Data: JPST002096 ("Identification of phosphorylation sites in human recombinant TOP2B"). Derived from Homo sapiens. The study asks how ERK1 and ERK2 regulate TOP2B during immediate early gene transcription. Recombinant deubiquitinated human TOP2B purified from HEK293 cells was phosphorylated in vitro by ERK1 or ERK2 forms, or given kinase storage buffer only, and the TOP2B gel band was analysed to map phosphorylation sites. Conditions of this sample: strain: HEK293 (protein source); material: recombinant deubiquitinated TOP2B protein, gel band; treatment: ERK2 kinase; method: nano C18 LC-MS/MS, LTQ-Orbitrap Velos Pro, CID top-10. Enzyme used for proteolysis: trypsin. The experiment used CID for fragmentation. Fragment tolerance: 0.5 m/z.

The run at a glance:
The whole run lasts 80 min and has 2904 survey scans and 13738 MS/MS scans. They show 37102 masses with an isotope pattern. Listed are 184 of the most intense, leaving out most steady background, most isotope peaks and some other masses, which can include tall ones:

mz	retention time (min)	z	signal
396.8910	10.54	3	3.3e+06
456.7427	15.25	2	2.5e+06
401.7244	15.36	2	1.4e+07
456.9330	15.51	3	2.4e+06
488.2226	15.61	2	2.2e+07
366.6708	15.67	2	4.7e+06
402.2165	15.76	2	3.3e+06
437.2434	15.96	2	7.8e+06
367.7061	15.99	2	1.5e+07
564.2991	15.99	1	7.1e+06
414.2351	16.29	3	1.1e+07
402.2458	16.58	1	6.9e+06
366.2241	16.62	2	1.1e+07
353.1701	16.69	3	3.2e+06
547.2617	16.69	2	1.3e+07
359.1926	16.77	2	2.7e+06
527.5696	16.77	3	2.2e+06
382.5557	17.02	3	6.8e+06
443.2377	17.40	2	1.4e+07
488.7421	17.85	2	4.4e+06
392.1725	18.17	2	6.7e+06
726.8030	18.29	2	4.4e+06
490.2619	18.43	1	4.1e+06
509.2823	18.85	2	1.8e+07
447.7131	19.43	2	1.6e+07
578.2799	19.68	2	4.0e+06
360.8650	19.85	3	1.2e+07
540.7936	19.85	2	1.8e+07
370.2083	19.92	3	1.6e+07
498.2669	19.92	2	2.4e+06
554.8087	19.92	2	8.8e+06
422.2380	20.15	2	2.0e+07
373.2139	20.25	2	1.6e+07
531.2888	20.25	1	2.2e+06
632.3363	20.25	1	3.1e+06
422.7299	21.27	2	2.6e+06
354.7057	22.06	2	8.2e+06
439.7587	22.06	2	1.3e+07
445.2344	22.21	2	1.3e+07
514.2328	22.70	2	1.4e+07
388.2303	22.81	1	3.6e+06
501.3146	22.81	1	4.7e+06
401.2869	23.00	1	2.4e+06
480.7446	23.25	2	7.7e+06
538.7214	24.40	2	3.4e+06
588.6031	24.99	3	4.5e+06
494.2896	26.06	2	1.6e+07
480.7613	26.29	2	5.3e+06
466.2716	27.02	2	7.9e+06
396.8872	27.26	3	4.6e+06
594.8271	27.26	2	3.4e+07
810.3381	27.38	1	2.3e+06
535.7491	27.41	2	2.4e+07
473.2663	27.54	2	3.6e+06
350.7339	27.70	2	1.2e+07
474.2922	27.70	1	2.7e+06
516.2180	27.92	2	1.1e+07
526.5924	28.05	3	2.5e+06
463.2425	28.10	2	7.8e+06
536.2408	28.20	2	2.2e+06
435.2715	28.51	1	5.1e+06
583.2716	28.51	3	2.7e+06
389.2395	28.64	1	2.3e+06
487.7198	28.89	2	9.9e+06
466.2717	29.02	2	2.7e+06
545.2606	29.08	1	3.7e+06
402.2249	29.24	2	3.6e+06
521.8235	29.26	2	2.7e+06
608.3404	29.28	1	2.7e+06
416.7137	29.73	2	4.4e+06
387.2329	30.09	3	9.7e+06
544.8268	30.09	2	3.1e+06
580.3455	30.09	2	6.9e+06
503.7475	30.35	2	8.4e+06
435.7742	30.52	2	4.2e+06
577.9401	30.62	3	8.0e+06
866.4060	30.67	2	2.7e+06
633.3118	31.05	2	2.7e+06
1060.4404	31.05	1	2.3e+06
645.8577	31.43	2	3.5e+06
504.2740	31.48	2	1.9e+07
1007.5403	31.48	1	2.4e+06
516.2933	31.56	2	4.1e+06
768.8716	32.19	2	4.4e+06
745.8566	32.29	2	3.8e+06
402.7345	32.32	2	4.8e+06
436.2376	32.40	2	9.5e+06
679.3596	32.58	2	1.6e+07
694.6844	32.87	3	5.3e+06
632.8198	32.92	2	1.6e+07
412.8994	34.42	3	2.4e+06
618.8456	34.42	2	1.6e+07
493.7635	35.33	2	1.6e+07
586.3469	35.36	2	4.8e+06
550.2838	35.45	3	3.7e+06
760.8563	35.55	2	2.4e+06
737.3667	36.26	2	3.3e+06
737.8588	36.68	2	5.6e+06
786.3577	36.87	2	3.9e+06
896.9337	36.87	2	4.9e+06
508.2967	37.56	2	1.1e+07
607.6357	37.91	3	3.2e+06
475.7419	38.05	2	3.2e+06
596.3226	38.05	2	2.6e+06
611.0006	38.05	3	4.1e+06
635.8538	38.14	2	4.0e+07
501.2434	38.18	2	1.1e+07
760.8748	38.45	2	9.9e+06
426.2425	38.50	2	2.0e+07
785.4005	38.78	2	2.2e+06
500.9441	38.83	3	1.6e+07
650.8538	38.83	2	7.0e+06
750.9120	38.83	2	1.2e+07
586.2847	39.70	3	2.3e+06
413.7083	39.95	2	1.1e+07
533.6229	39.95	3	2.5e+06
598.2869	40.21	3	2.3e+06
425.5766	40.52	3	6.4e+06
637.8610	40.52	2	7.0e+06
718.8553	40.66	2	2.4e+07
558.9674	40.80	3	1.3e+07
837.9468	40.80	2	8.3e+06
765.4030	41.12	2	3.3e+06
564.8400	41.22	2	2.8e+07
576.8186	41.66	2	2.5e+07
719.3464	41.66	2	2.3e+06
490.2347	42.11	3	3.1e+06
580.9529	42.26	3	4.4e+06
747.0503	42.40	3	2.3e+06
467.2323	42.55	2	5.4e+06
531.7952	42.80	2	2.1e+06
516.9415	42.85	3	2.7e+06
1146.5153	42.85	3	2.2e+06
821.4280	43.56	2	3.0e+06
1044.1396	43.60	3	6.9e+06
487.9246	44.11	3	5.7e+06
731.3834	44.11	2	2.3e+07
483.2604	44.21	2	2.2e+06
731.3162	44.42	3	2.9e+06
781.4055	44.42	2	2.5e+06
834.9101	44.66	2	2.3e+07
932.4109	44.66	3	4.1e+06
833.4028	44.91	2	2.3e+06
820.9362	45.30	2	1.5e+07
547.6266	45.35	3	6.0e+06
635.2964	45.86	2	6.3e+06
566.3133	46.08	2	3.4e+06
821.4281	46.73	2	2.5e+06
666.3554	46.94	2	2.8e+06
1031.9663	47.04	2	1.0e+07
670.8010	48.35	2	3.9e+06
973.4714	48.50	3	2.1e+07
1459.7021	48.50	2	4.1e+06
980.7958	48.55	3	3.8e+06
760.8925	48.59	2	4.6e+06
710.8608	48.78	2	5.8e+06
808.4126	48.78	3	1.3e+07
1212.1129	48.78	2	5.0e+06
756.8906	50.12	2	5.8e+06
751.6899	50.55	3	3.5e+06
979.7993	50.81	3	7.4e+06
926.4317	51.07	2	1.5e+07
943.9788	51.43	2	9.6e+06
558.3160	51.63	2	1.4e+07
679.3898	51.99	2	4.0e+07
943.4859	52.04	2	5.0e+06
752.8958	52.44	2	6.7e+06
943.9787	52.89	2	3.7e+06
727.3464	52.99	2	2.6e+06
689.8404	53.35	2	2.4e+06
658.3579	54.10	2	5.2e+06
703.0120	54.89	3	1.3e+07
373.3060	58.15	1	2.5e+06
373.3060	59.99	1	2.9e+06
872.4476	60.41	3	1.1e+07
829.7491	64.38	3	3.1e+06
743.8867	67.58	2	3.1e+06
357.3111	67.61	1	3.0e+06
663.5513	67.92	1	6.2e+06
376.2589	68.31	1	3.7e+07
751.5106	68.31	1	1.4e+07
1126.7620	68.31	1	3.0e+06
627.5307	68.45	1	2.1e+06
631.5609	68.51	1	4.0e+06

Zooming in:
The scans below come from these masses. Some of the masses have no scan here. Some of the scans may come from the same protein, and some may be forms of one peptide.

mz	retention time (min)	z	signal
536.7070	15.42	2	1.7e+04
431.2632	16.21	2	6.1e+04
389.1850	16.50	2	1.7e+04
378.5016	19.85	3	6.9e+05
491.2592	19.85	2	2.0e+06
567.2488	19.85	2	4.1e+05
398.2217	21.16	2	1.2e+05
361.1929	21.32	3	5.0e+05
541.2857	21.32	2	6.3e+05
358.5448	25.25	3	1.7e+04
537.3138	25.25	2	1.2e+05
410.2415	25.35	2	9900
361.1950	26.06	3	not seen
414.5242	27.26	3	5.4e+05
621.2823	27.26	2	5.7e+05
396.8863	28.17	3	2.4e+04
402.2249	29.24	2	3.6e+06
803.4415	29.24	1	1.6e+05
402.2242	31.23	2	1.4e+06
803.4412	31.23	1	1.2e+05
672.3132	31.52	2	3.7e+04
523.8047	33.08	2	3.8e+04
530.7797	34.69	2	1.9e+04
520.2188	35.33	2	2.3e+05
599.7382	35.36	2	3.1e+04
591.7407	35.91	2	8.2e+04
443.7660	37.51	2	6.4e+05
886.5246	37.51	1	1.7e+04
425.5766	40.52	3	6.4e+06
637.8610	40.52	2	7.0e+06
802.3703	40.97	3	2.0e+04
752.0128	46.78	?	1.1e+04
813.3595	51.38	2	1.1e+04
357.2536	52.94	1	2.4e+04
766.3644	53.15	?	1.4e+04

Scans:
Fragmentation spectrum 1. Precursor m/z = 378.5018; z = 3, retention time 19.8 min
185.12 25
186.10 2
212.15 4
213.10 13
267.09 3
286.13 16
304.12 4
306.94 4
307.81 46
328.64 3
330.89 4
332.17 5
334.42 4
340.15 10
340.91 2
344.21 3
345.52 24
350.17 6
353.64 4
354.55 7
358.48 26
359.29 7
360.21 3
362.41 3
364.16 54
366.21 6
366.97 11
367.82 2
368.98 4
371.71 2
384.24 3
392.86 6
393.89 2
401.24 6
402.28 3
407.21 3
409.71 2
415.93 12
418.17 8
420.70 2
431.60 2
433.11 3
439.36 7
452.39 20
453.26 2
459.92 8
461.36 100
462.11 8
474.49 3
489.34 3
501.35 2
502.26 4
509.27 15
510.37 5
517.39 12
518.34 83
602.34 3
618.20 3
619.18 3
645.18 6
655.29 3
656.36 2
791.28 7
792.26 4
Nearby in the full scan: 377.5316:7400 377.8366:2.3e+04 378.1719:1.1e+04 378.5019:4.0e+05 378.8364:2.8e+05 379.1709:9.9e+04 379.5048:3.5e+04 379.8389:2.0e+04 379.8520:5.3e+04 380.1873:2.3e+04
Ions assigned:
  304.12 y2
  418.17 y3
  489.34 y4
  602.34 y5
  461.36 y7++
  307.81 y7+++
  345.52 y8+++
  213.10 b2
  350.17 b3
  645.18 b5
  358.48 b6++
  415.93 b7++
  286.13 y2-H2O
  452.39 y7-H2O++
  185.12 a2
Peptide: VIHELANER plus an iron(III) ion in place of three protons (+52.911 Da), site not determined, 90%

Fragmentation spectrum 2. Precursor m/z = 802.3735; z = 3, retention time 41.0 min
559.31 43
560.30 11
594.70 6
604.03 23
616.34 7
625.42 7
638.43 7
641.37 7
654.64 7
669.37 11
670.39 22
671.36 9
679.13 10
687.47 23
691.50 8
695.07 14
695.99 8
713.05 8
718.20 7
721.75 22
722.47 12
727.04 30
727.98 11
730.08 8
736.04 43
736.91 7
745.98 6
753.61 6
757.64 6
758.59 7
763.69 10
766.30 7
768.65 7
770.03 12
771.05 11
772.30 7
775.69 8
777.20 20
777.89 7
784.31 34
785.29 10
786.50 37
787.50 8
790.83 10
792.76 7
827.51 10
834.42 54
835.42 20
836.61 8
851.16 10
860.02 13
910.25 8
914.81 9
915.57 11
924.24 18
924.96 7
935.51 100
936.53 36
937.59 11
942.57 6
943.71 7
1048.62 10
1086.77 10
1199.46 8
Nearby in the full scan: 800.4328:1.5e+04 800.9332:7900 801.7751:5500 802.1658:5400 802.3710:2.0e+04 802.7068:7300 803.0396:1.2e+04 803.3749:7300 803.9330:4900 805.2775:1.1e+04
Ions assigned:
  559.31 y5
  687.47 y6
  834.42 y7
  935.51 y8
  1048.62 y9
  1199.46 y10
  641.37 b5
  827.51 b7
  942.57 b8
  604.03 b10++
  736.04 b12++
  786.50 b13++
  860.02 b14++
  1086.77 b18++
  669.37 y6-H2O
  727.04 b12-H2O++
  560.30 y5 isotope
  835.42 y7 isotope
  936.53 y8 isotope
Peptide: IKHFDGEDYTC[Trioxidation]ITFQPDLSK, 90%

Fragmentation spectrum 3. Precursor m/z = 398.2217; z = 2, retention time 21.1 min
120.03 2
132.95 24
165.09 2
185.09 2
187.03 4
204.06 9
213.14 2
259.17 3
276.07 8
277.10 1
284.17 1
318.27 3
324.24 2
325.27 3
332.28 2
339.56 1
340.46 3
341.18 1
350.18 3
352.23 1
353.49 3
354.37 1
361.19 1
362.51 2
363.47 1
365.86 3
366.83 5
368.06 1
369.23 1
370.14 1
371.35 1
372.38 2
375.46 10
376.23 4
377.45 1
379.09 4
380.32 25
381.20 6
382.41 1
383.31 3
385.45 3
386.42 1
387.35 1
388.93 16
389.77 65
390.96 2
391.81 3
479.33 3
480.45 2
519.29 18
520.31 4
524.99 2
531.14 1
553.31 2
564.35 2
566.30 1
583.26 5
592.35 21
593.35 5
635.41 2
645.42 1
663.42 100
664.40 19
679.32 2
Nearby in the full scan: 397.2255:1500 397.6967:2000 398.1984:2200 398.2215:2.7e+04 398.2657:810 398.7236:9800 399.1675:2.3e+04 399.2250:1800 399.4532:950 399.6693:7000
Ions assigned:
  132.95 y1
  204.06 y2
  583.26 y5
  350.18 b3
  479.33 b4
  592.35 b5
  663.42 b6
  187.03 y2-NH3
  679.32 y6-NH3
  185.09 a2
  635.41 a6
  593.35 b5 isotope
  664.40 b6 isotope
Peptide: VIHELAN, 95%

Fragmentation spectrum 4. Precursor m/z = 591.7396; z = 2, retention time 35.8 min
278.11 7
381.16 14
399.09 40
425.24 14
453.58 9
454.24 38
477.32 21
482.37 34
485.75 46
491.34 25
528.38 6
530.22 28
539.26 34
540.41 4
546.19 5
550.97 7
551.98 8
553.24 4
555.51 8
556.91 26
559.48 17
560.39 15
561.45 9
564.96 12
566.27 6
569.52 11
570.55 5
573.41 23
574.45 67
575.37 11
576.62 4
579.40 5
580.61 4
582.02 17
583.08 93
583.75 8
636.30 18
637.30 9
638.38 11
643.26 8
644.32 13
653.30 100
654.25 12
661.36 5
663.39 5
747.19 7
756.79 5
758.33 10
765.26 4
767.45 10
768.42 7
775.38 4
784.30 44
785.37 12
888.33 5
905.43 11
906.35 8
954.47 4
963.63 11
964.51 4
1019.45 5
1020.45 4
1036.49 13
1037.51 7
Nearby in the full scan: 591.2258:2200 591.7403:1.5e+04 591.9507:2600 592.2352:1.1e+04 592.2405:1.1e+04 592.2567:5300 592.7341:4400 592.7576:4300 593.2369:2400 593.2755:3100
Ions assigned:
  278.11 y2
  425.24 y3
  539.26 y4
  653.30 y5
  784.30 y6
  485.75 y7++
  399.09 b3
  530.22 b4
  644.32 b5
  758.33 b6
  905.43 b7
  1036.49 b8
  636.30 y5-NH3
  381.16 b3-H2O
  888.33 b7-NH3
  1019.45 b8-NH3
  583.08 precursor-H2O++
  540.41 y4 isotope
  637.30 y5-NH3 isotope
  654.25 y5 isotope
  785.37 y6 isotope
  906.35 b7 isotope
  1037.51 b8 isotope
Peptide: [Gln->pyro-Glu]-QTWMNNM[Oxidation]MK, 98%

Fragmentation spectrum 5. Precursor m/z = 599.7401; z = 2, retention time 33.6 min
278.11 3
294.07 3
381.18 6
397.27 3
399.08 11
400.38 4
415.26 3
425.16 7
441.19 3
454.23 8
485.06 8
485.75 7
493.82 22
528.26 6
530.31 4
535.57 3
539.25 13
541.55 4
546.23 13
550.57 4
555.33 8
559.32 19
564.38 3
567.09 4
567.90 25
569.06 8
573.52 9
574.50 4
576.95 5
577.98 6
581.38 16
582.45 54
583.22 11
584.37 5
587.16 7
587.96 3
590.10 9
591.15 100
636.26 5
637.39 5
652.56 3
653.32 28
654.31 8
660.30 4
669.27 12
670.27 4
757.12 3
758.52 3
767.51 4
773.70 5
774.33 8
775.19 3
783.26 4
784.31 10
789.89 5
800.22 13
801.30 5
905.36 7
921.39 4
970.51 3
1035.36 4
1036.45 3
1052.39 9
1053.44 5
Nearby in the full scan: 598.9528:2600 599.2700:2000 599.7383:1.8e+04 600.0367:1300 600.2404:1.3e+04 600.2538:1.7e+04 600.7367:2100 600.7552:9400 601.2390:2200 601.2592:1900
Against scan 4, the neutral mass is about 16.00 Da heavier. The peaks in common include scan 4's b3, b7, y3, y4 and y5. Moved by the same mass: that scan's b4 to 546.23, b5 to 660.30, b6 to 774.33, b8 to 1052.39, y6 to 800.22.
Ions assigned:
  425.16 y3
  539.25 y4
  653.32 y5
  800.22 y6
  493.82 y7++
  399.08 b3
  546.23 b4
  660.30 b5
  774.33 b6
  905.36 b7
  1052.39 b8
  636.26 y5-NH3
  783.26 y6-NH3
  381.18 b3-H2O
  528.26 b4-H2O
  1035.36 b8-NH3
  591.15 precursor-H2O++
  654.31 y5 isotope
  775.19 b6 isotope
  801.30 y6 isotope
  1036.45 b8-NH3 isotope
  1053.44 b8 isotope
Peptide: [Gln->pyro-Glu]-QTWM[Oxidation]NNMM[Oxidation]K, 55% or [Gln->pyro-Glu]-QTWM[Oxidation]NNM[Oxidation]MK, 45%
The fragments leave the site open.

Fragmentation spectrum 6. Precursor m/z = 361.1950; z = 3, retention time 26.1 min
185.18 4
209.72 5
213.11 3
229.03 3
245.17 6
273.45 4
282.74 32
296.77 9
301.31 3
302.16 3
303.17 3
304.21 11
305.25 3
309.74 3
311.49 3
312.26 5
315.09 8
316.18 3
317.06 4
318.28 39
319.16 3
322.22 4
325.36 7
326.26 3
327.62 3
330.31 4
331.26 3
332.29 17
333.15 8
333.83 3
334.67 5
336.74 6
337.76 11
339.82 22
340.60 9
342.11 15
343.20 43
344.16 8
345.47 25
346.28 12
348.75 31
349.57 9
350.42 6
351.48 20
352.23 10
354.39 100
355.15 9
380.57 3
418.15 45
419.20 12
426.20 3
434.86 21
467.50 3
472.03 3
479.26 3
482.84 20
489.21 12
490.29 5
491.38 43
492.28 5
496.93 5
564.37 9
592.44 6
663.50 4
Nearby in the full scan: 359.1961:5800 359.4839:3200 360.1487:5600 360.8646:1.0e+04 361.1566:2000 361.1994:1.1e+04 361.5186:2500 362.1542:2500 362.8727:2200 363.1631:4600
Ions assigned:
  304.21 y2
  418.15 y3
  489.21 y4
  434.86 y7++
  491.38 y8++
  213.11 b2
  479.26 b4
  592.44 b5
  296.77 b5++
  663.50 b6
  185.18 a2
  332.29 b6++ or b3-H2O
  419.20 y3 isotope
  490.29 y4 isotope
Peptide: VIHELANER with an M+1 precursor, 85% or something unlisted, 15%

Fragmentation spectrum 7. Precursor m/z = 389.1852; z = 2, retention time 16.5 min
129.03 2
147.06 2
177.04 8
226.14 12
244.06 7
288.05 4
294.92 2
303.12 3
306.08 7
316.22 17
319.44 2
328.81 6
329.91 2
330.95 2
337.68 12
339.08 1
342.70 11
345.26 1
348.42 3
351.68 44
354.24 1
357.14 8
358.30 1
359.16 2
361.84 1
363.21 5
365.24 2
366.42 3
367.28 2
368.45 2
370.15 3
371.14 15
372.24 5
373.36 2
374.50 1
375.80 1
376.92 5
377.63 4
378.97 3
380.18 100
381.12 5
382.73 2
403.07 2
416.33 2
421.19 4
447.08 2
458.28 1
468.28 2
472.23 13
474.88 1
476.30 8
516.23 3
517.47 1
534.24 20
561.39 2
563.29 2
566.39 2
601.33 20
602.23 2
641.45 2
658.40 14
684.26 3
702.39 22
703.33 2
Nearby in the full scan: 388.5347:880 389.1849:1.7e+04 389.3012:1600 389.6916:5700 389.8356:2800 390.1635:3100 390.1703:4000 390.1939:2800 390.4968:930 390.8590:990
Ions assigned:
  177.04 y2
  306.08 y3
  421.19 y4
  534.24 y5
  244.06 b2
  357.14 b3
  472.23 b4
  601.33 b5
  702.39 b6
  351.68 b6++
  288.05 y3-H2O
  403.07 y4-H2O
  516.23 y5-H2O
  226.14 b2-H2O
  684.26 b6-H2O
  380.18 precursor-H2O++
  358.30 b3 isotope
  602.23 b5 isotope
  703.33 b6 isotope
Peptide: DKLDETG, 98%

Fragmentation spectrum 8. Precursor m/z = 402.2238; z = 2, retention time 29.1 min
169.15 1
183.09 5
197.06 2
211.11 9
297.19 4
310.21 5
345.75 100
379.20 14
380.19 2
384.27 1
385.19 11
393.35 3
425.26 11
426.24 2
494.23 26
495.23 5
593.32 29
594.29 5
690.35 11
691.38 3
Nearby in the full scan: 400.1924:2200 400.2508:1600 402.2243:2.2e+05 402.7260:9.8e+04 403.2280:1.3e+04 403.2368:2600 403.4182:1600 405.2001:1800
Ions assigned:
  379.20 y3
  494.23 y4
  593.32 y5
  297.19 y5++
  690.35 y6
  345.75 y6++
  211.11 b2
  310.21 b3
  425.26 b4
  183.09 a2
  393.35 precursor-H2O++
  380.19 y3 isotope
  426.24 b4 isotope
  495.23 y4 isotope
  594.29 y5 isotope
  691.38 y6 isotope
Peptide: LPVN[Deamidated]GFR, 99%

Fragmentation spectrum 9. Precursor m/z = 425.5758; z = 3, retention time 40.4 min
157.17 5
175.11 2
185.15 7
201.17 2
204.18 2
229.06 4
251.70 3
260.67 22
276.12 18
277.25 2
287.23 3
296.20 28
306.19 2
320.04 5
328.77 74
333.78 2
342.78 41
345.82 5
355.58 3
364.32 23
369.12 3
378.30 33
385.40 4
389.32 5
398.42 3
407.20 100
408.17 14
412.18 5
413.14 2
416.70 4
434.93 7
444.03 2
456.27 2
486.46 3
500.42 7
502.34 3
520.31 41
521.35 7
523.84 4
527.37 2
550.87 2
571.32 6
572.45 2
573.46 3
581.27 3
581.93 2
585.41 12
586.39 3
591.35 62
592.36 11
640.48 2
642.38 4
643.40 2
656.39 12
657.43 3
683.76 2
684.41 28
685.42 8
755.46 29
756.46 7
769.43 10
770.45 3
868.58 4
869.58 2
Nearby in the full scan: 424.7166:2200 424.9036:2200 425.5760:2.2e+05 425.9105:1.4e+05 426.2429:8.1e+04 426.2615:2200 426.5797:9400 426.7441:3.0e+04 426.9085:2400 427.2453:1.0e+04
Ions assigned:
  276.12 y2
  407.20 y3
  520.31 y4
  260.67 y4++
  591.35 y5
  296.20 y5++
  345.82 y6++
  523.84 y9++
  581.27 y10++
  229.06 b2
  585.41 b5
  684.41 b6
  342.78 b6++
  755.46 b7
  378.30 b7++
  868.58 b8
  434.93 b8++
  500.42 b9++
  157.17 y1-H2O
  502.34 y4-H2O
  656.39 a6
  408.17 y3 isotope
  521.35 y4 isotope
  586.39 b5 isotope
  592.36 y5 isotope
  685.42 b6 isotope
  756.46 b7 isotope
  869.58 b8 isotope
Peptide: LDKDIVALMTR, 99%

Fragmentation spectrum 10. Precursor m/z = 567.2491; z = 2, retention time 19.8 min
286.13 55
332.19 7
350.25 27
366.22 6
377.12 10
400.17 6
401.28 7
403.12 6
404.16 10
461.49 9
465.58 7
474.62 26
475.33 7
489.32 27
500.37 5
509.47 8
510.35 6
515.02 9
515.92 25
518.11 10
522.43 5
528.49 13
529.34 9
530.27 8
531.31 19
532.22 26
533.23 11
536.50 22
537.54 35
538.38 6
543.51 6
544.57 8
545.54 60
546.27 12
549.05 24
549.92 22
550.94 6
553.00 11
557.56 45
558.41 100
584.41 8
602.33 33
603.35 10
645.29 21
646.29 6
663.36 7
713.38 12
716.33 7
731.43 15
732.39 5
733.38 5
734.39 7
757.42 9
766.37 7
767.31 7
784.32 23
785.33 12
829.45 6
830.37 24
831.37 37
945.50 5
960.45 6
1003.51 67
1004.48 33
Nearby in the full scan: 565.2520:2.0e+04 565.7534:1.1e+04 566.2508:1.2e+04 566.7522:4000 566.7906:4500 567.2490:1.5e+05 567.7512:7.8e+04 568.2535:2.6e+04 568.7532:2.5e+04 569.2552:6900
Same neutral mass as scan 1, at another charge and at about the same time. Recurring here: that scan's b3, b5, y4, y5 and y7++.
Ions assigned:
  489.32 y4
  602.33 y5
  784.32 y6
  461.49 y7++
  350.25 b3
  532.22 b4
  645.29 b5
  716.33 b6
  830.37 b7
  286.13 y2-H2O
  400.17 y3-H2O
  401.28 y3-NH3
  766.37 y6-H2O
  767.31 y6-NH3
  332.19 b3-H2O
  558.41 precursor-H2O++
  533.23 b4 isotope
  603.35 y5 isotope
  646.29 b5 isotope
  785.33 y6 isotope
Peptide: VIHELANER plus an iron(III) ion in place of three protons (+52.911 Da), site not determined, 90%

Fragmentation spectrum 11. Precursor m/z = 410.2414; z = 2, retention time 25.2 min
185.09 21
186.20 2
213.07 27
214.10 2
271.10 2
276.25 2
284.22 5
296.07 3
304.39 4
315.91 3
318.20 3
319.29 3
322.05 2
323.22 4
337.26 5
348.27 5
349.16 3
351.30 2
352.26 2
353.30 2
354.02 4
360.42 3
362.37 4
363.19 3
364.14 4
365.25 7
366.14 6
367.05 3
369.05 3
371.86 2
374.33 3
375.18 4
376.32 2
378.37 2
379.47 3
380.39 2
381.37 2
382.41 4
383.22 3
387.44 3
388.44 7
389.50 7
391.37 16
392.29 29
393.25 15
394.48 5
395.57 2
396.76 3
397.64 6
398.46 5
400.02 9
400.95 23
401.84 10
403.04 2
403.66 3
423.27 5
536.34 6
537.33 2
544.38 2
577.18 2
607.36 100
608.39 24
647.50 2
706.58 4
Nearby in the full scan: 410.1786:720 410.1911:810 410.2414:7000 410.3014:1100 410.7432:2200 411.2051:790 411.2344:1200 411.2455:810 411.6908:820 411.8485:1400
Ions assigned:
  276.25 y2
  423.27 y3
  536.34 y4
  607.36 y5
  213.07 b2
  284.22 b3
  544.38 b5
  185.09 a2
  537.33 y4 isotope
  608.39 y5 isotope
Peptide: IVALM[Oxidation]TR, 98%

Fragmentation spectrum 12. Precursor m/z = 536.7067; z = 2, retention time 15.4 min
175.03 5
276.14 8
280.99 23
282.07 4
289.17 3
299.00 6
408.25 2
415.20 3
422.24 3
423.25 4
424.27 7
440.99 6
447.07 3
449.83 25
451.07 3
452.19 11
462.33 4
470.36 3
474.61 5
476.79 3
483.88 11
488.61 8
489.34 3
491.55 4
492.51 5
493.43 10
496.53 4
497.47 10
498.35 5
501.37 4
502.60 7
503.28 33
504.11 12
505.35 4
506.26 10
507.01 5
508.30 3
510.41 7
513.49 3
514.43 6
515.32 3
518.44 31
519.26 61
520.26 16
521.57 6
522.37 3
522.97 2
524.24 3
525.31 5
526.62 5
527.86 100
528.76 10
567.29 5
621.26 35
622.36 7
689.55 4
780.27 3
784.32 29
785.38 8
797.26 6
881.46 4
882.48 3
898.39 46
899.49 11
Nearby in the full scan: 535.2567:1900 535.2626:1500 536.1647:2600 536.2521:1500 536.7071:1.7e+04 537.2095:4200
Ions assigned:
  276.14 y2
  506.26 y4
  621.26 y5
  784.32 y6
  898.39 y7
  449.83 y7++
  493.43 y8++
  175.03 b2
  289.17 b3
  452.19 b4
  567.29 b5
  797.26 b7
  780.27 b7-NH3
  527.86 precursor-H2O++
  622.36 y5 isotope
  785.38 y6 isotope
  899.49 y7 isotope
Peptide: SSNYDDDEK, 99%

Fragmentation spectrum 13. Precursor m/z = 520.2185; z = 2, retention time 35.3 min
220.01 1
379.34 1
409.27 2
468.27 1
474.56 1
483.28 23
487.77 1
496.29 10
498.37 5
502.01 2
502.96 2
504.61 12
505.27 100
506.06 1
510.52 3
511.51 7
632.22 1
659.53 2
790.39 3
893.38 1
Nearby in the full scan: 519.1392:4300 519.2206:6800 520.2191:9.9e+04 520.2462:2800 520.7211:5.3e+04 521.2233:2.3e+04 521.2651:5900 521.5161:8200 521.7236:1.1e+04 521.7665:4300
Ions assigned: none
Peptide: no peptide assigned

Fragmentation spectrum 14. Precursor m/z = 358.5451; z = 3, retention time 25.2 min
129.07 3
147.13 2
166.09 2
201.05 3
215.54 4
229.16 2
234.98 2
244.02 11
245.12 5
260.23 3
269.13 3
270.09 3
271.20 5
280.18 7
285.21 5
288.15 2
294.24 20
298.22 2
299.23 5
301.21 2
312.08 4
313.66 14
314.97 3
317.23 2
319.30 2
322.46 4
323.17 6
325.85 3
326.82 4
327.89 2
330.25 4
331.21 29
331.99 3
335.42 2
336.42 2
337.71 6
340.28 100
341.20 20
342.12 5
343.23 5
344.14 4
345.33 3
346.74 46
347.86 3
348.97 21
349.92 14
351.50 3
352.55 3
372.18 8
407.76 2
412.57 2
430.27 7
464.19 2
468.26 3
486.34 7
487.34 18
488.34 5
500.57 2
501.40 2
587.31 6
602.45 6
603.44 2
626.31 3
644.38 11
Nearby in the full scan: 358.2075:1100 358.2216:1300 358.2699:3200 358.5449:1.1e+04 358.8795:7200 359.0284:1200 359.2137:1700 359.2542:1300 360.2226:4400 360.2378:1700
Ions assigned:
  147.13 y1
  260.23 y2
  331.21 y3
  430.27 y4
  487.34 y5
  486.34 b4
  587.31 b5
  294.24 b5++
  644.38 b6
  372.18 b7++
  340.28 b3-NH3
  468.26 b4-H2O
  313.66 b6-H2O++
  244.02 y5++ or b4++
  488.34 y5 isotope
Peptide: KLDETGVALK, 99%

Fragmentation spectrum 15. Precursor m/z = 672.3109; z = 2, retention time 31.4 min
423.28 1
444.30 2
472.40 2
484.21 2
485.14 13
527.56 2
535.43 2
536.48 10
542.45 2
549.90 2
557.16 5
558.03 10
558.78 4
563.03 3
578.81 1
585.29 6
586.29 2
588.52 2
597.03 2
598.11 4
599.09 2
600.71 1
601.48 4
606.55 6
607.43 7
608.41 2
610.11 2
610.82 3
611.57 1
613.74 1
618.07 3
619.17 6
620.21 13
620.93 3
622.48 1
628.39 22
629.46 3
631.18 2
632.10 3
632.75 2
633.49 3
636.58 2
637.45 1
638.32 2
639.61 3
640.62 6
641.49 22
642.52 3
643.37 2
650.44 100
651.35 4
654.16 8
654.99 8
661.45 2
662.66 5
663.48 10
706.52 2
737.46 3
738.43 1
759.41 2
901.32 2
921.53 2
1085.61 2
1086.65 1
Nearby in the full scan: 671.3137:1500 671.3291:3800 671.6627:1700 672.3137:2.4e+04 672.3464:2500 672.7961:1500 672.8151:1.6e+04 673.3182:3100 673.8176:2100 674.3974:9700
Ions assigned: none
Peptide: no reliable match

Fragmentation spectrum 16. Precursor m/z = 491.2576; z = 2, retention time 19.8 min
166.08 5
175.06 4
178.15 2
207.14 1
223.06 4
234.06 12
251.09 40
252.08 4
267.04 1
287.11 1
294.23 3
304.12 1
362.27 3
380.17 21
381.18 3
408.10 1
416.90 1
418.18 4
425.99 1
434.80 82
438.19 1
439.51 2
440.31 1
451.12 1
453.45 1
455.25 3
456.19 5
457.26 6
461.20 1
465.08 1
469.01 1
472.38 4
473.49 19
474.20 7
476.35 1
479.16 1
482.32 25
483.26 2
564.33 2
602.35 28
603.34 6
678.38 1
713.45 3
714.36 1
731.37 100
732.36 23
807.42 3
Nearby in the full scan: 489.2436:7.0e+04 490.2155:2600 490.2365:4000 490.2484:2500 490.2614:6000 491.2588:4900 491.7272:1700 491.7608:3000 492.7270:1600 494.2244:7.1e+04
Compared with scan 1, this peptide measures about 151.98 Da lighter. The two peak together, so the shorter may have broken off the longer in the ion source. Shared peaks include that scan's y2, y3 and y5.
Ions assigned:
  175.06 y1
  304.12 y2
  418.18 y3
  602.35 y5
  731.37 y6
  434.80 y7++
  251.09 b2
  380.17 b3
  564.33 b5
  807.42 b7
  713.45 y6-H2O
  234.06 b2-NH3
  362.27 b3-H2O
  223.06 a2
  482.32 precursor-H2O++
  381.18 b3 isotope
  603.34 y5 isotope
  732.36 y6 isotope
Peptide: IHELANER, 99%

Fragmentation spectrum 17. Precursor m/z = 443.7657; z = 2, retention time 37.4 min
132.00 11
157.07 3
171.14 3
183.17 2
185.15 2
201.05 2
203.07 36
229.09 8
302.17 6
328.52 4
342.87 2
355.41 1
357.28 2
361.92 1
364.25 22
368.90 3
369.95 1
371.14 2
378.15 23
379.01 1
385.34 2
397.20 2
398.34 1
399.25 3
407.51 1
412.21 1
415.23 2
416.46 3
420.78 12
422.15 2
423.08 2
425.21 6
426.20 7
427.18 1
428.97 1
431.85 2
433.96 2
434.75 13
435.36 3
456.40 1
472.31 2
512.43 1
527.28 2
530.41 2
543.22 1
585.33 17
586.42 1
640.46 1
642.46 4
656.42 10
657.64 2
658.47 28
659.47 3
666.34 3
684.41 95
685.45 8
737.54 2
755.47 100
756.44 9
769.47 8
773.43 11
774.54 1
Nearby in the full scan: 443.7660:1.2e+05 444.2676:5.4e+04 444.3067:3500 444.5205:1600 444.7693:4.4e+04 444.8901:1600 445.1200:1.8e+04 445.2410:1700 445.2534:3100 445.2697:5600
Relative to scan 9, this peptide measures about 388.19 Da lighter. Recurring here: that scan's b2, b5, b6 and b7. Shifted by that mass: that scan's y4 to 132.00 (y1 here), y5 to 203.07 (y2 here).
Ions assigned:
  132.00 y1
  203.07 y2
  302.17 y3
  415.23 y4
  530.41 y5
  658.47 y6
  773.43 y7
  229.09 b2
  585.33 b5
  684.41 b6
  755.47 b7
  666.34 b6-H2O
  737.54 b7-H2O
  201.05 a2
  656.42 a6
  378.15 b7++ or y7-H2O++
  434.75 precursor-H2O++
  586.42 b5 isotope
  659.47 y6 isotope
  685.45 b6 isotope
  774.54 y7 isotope
Peptide: LDKDIVAL, 99%

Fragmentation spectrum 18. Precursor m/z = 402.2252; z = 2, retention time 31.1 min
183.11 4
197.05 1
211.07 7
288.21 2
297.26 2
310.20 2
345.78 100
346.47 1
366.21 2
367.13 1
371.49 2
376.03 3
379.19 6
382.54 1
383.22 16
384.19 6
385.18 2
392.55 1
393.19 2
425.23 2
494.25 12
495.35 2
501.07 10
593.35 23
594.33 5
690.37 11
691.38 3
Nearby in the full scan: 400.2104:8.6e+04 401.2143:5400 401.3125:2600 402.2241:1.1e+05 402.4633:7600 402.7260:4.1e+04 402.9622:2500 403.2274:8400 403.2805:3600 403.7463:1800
Same precursor as scan 8, but 2 min later. Recurring here: scan 8's b2, b4, y3, y4, y5, y5++, y6 and y6++.
Ions assigned:
  379.19 y3
  494.25 y4
  593.35 y5
  297.26 y5++
  690.37 y6
  345.78 y6++
  211.07 b2
  425.23 b4
  183.11 a2
  495.35 y4 isotope
  594.33 y5 isotope
  691.38 y6 isotope
Peptide: LPVN[Deamidated]GFR, 99%

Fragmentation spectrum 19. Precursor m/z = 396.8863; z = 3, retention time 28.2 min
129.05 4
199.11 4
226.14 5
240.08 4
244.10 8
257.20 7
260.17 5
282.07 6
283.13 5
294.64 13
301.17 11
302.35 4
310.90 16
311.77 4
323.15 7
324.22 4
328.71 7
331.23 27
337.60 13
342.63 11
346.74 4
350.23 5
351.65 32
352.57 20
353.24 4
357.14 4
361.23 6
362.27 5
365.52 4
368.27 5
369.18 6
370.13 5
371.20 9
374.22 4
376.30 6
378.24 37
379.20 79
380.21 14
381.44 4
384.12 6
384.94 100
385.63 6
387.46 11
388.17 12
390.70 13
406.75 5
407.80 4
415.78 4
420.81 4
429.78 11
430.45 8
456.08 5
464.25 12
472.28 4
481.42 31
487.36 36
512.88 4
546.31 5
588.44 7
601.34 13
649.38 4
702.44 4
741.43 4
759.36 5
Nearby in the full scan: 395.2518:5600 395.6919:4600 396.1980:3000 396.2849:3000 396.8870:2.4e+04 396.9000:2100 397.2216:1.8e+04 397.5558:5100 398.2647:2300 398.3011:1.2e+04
Compared with scan 14, the neutral mass is about 115.02 Da heavier. Shared peaks include that scan's y2, y3 and y5. Shifted by that mass, divided by the ion's charge: that scan's b4 to 601.34 (b5 here), b5 to 702.44 (b6 here), b5++ to 351.65 (b6++ here), b6 to 759.36 (b7 here), b7++ to 429.78 (b8++ here).
Ions assigned:
  260.17 y2
  331.23 y3
  487.36 y5
  588.44 y6
  294.64 y6++
  472.28 b4
  601.34 b5
  301.17 b5++
  702.44 b6
  351.65 b6++
  759.36 b7
  429.78 b8++
  464.25 y9-H2O++
  226.14 b2-H2O
  342.63 b6-H2O++
  371.20 b7-H2O++
  244.10 b2 or y5++
Peptide: DKLDETGVALK, 99%

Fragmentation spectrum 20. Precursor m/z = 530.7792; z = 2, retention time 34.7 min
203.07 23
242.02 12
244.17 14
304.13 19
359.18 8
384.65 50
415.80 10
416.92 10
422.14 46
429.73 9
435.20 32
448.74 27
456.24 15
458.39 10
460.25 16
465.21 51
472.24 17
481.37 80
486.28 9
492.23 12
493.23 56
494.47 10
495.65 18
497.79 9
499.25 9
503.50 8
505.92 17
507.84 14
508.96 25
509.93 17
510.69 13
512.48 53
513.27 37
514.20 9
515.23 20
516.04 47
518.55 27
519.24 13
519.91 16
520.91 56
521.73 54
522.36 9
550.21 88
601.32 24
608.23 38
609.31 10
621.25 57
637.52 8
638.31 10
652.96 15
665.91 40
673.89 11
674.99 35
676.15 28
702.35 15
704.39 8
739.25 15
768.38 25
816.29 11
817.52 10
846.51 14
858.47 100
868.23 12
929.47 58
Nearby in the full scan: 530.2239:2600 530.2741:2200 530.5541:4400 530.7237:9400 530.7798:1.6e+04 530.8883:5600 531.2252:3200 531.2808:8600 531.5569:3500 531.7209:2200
Against scan 19, this peptide measures about 128.09 Da lighter. The peaks in common include scan 19's b4, b5 and b6. Moved by the same mass: that scan's y3 to 203.07 (y2 here), y5 to 359.18 (y4 here), y6 to 460.25 (y5 here).
Ions assigned:
  203.07 y2
  359.18 y4
  460.25 y5
  704.39 y7
  244.17 b2
  472.24 b4
  601.32 b5
  702.35 b6
  858.47 b8
  929.47 b9
  465.21 b9++
Peptide: DKLDETGVAL, 99%

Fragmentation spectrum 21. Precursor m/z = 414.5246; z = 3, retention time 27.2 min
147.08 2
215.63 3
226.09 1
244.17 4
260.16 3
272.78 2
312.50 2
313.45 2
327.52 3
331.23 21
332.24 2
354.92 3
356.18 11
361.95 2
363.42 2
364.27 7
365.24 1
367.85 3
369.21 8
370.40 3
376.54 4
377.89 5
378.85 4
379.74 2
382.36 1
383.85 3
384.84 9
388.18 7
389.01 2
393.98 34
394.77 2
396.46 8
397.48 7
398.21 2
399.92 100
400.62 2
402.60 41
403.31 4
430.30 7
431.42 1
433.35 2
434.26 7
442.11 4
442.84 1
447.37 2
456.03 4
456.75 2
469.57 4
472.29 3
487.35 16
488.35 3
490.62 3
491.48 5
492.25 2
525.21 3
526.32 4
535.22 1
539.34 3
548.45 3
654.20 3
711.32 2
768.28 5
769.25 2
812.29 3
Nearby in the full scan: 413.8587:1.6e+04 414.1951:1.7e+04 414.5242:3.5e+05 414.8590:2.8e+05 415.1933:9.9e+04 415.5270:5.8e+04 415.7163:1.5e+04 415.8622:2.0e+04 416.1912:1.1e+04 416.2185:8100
Against scan 19, this peptide measures about 52.91 Da heavier. The peaks in common include that scan's y2, y3 and y5. Shifted by that mass: scan 19's b4 to 525.21, b5 to 654.20, b7 to 812.29.
Ions assigned:
  147.08 y1
  260.16 y2
  331.23 y3
  430.30 y4
  487.35 y5
  525.21 b4
  654.20 b5
  812.29 b7
  431.42 y4 isotope
  488.35 y5 isotope
Peptide: DKLDETGVALK with an iron(III) ion in place of three protons (+52.911 Da); the site is not settled, 90%

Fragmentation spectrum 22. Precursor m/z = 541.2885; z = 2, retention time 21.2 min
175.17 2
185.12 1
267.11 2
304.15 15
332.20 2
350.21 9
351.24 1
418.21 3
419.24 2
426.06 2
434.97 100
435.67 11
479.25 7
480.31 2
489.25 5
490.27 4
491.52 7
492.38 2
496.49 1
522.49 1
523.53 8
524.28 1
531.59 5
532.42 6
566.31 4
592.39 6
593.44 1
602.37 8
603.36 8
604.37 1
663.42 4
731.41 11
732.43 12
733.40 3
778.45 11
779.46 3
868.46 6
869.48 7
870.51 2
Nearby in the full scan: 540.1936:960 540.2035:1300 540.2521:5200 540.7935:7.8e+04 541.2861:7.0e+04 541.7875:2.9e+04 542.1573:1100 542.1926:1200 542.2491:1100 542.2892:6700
Against scan 1, this peptide measures about 51.92 Da lighter. Shared peaks include that scan's b3 and y2. Moved by the same mass, divided by the ion's charge: that scan's y7++ to 434.97.
Ions assigned:
  175.17 y1
  304.15 y2
  419.24 y3
  732.43 y6
  869.48 y7
  434.97 y7++
  350.21 b3
  479.25 b4
  592.39 b5
  663.42 b6
  778.45 b7
  332.20 b3-H2O
  532.42 precursor-H2O++
  351.24 b3 isotope
  480.31 b4 isotope
  593.44 b5 isotope
  733.40 y6 isotope
  779.46 b7 isotope
  870.51 y7 isotope
Peptide: VIHELAN[Deamidated]ER, 98%

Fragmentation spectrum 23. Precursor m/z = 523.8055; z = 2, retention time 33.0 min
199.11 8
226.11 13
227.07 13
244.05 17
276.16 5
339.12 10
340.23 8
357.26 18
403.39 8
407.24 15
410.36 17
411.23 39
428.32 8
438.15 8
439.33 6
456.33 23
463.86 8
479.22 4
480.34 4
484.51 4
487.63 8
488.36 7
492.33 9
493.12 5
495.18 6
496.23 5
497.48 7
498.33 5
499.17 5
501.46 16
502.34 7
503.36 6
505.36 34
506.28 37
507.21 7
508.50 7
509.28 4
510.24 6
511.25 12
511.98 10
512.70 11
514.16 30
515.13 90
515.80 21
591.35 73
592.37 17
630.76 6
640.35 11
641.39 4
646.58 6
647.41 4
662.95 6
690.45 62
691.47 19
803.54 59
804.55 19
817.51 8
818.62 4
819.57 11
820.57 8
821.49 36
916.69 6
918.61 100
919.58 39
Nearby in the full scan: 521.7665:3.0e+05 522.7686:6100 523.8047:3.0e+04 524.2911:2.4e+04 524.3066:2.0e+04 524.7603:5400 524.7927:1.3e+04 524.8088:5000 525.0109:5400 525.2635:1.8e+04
Compared with scan 9, the neutral mass is about 228.11 Da lighter. Recurring here: that scan's y2, y3 and y5. Shifted by that mass: scan 9's b5 to 357.26 (b3 here), b6 to 456.33 (b4 here), b8 to 640.35 (b6 here).
Ions assigned:
  276.16 y2
  407.24 y3
  591.35 y5
  690.45 y6
  803.54 y7
  918.61 y8
  244.05 b2
  357.26 b3
  456.33 b4
  640.35 b6
  226.11 b2-H2O
  227.07 b2-NH3
  339.12 b3-H2O
  510.24 b5-NH3
  515.13 precursor-H2O++
  592.37 y5 isotope
  641.39 b6 isotope
  691.47 y6 isotope
  804.55 y7 isotope
  919.58 y8 isotope
Peptide: KDIVALMTR, 99%

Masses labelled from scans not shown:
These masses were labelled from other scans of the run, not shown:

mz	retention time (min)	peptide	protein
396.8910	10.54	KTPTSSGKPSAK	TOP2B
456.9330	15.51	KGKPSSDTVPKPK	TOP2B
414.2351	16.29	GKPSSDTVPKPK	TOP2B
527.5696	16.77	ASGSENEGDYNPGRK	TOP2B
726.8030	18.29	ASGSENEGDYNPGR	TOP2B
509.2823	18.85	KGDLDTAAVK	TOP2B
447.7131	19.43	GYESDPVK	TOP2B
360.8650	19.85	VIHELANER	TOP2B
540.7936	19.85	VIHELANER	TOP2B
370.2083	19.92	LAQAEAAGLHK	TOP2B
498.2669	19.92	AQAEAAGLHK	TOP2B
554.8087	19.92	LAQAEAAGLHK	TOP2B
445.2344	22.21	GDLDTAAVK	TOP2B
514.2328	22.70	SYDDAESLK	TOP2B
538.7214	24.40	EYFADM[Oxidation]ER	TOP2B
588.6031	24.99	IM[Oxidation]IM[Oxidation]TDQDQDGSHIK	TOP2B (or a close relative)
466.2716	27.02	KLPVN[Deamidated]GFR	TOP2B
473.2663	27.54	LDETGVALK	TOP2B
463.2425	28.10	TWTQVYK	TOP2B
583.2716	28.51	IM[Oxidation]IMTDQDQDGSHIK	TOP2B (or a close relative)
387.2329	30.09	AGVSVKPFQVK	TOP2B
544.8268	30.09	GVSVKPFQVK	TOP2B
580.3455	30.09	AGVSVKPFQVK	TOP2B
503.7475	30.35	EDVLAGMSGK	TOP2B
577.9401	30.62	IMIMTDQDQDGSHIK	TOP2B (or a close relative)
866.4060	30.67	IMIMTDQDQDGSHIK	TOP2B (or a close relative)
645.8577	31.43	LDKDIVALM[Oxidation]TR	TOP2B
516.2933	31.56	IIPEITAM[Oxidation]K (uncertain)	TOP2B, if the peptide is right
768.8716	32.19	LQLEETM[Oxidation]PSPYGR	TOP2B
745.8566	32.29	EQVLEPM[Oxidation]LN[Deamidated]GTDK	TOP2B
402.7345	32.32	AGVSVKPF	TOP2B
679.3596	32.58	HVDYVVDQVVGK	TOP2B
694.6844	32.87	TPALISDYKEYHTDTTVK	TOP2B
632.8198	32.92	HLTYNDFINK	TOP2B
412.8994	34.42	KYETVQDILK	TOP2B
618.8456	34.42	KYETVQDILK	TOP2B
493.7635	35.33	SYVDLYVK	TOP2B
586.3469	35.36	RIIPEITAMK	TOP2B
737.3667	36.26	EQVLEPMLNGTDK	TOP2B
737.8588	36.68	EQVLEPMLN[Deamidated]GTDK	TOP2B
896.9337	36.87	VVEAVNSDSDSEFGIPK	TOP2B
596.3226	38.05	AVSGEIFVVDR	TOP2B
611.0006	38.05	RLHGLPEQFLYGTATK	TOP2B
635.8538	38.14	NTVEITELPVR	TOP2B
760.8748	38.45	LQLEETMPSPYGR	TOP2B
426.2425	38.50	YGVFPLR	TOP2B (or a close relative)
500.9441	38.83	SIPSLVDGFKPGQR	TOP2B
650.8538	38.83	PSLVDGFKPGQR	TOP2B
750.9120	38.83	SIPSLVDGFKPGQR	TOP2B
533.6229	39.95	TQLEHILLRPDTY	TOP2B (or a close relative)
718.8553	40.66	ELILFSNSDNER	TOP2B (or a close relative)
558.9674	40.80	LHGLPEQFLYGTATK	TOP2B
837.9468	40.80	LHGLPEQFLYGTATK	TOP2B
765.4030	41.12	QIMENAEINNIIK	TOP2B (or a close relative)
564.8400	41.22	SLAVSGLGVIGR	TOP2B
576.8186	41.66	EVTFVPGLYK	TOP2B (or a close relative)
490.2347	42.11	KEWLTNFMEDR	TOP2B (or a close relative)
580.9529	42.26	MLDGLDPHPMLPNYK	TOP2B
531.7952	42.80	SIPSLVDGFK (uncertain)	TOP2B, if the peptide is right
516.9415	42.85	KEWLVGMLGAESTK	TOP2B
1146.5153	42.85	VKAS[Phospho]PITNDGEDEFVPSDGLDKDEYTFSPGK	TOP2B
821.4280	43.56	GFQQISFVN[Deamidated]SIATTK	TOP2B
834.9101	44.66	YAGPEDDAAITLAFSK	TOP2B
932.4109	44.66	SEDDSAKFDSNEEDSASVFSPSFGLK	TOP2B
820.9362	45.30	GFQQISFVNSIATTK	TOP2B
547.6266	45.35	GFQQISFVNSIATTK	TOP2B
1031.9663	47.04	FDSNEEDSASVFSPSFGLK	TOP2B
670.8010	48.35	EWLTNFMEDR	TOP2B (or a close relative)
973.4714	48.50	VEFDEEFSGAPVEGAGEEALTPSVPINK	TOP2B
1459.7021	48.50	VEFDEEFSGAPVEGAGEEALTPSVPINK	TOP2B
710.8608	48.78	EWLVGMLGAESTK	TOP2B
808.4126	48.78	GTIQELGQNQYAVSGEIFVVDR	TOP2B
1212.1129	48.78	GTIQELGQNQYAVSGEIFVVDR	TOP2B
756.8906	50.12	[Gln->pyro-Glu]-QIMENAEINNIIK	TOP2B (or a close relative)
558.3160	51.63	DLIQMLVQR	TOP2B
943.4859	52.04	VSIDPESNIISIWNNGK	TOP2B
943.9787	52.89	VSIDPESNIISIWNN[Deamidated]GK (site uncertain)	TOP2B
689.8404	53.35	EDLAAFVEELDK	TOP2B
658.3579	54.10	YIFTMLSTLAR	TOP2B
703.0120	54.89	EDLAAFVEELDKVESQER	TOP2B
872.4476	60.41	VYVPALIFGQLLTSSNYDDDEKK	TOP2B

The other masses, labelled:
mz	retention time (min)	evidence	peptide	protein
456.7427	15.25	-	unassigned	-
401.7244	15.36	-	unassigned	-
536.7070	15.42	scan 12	SSNYDDDEK	TOP2B (or a close relative)
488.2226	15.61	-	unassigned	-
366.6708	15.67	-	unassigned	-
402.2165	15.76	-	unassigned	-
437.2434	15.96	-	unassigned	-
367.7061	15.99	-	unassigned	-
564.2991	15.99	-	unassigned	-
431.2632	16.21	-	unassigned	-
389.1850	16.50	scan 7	DKLDETG	TOP2B (or a close relative)
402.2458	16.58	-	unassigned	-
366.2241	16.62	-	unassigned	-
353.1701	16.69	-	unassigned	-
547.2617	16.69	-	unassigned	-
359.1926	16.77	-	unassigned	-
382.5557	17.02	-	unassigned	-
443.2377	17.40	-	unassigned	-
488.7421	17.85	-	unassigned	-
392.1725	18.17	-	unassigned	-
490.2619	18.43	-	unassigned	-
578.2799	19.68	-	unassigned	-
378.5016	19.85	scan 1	VIHELANER, carrying an iron(III) ion in place of three protons (+52.911 Da) at an undetermined site	TOP2B
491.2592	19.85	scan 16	IHELANER	TOP2B
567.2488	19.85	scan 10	VIHELANER, carrying an iron(III) ion in place of three protons (+52.911 Da) at an undetermined site	TOP2B
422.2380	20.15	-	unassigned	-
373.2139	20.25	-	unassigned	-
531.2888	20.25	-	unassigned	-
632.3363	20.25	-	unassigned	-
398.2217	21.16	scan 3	VIHELAN	TOP2B
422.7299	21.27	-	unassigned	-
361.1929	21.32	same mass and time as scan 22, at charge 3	VIHELAN[Deamidated]ER	TOP2B
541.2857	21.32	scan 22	VIHELAN[Deamidated]ER	TOP2B
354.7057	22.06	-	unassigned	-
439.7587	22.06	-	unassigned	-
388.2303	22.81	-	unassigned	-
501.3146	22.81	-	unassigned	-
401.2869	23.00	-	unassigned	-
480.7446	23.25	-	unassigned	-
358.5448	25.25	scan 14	KLDETGVALK	TOP2B
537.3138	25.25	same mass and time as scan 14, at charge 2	KLDETGVALK	TOP2B
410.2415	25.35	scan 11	IVALM[Oxidation]TR	TOP2B
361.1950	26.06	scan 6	VIHELANER with an M+1 precursor	TOP2B
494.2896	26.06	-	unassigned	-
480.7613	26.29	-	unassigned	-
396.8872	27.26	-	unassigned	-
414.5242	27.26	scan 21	DKLDETGVALK with an iron(III) ion in place of three protons (+52.911 Da) (unlocalised)	TOP2B
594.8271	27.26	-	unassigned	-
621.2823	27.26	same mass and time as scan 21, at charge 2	DKLDETGVALK with an iron(III) ion in place of three protons (+52.911 Da) (unlocalised)	TOP2B
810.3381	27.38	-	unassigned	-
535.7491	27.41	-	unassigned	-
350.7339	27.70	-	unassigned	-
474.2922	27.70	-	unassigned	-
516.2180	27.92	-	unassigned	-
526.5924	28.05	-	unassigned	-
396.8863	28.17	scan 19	DKLDETGVALK	TOP2B
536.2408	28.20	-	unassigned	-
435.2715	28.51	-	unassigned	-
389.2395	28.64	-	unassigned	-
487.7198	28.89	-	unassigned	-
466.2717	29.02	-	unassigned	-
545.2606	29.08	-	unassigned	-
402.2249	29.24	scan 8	LPVN[Deamidated]GFR	TOP2B
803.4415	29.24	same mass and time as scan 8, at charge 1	LPVN[Deamidated]GFR	TOP2B
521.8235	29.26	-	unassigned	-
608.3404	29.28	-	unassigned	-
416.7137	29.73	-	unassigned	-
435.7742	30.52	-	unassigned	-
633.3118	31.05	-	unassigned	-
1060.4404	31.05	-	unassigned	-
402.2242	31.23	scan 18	LPVN[Deamidated]GFR	TOP2B
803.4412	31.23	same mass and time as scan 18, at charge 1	LPVN[Deamidated]GFR	TOP2B
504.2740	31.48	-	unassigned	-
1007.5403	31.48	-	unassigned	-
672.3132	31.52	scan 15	unassigned	-
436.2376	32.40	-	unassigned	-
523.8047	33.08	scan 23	KDIVALMTR	TOP2B
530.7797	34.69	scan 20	DKLDETGVAL	TOP2B
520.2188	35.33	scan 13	unassigned	-
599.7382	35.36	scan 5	[Gln->pyro-Glu]-QTWM[Oxidation]NNMM[Oxidation]K (site uncertain)	TOP2B
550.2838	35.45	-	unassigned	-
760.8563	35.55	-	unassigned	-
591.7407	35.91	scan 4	[Gln->pyro-Glu]-QTWMNNM[Oxidation]MK	TOP2B
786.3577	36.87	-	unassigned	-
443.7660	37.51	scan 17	LDKDIVAL	TOP2B (or a close relative)
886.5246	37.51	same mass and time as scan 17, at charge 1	LDKDIVAL	TOP2B (or a close relative)
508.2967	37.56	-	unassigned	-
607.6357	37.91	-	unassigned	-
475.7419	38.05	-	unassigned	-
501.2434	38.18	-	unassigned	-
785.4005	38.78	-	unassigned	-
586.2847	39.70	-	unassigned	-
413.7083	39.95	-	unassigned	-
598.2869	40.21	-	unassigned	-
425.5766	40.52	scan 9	LDKDIVALMTR	TOP2B
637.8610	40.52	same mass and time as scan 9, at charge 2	LDKDIVALMTR	TOP2B
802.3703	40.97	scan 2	IKHFDGEDYTC[Trioxidation]ITFQPDLSK	TOP2B
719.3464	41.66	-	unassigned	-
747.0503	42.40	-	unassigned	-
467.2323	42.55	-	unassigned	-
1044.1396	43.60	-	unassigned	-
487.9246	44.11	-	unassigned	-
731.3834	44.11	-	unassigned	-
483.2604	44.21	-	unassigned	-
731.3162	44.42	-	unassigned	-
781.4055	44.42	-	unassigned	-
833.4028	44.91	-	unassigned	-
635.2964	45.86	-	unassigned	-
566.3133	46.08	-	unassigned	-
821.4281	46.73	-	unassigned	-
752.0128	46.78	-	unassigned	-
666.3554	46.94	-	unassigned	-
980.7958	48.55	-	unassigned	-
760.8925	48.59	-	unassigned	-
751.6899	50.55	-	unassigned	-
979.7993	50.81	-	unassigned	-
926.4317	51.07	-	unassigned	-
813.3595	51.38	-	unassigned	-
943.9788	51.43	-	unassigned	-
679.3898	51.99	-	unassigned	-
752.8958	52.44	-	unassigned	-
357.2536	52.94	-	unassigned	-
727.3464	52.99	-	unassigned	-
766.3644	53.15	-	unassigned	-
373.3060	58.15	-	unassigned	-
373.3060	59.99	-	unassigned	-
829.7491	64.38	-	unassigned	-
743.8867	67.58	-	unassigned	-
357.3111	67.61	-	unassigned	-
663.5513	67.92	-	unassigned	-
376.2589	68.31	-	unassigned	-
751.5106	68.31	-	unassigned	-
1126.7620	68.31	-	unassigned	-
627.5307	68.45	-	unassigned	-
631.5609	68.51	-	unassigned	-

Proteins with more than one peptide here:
- Scans 1, 2, 3, 4, 5, 6, 7, 8, 9, 10, 11, 12, 14, 16, 17, 18, 19, 20, 21, 22 and 23: 15 peptides of DNA topoisomerase 2-beta (TOP2B, Q02880). These scans cover residues 169-177, 213-221, 227-246, 252-262, 283-289 and 298-317 of its 1626 residues. 3 of the peptides could also come from a close relative.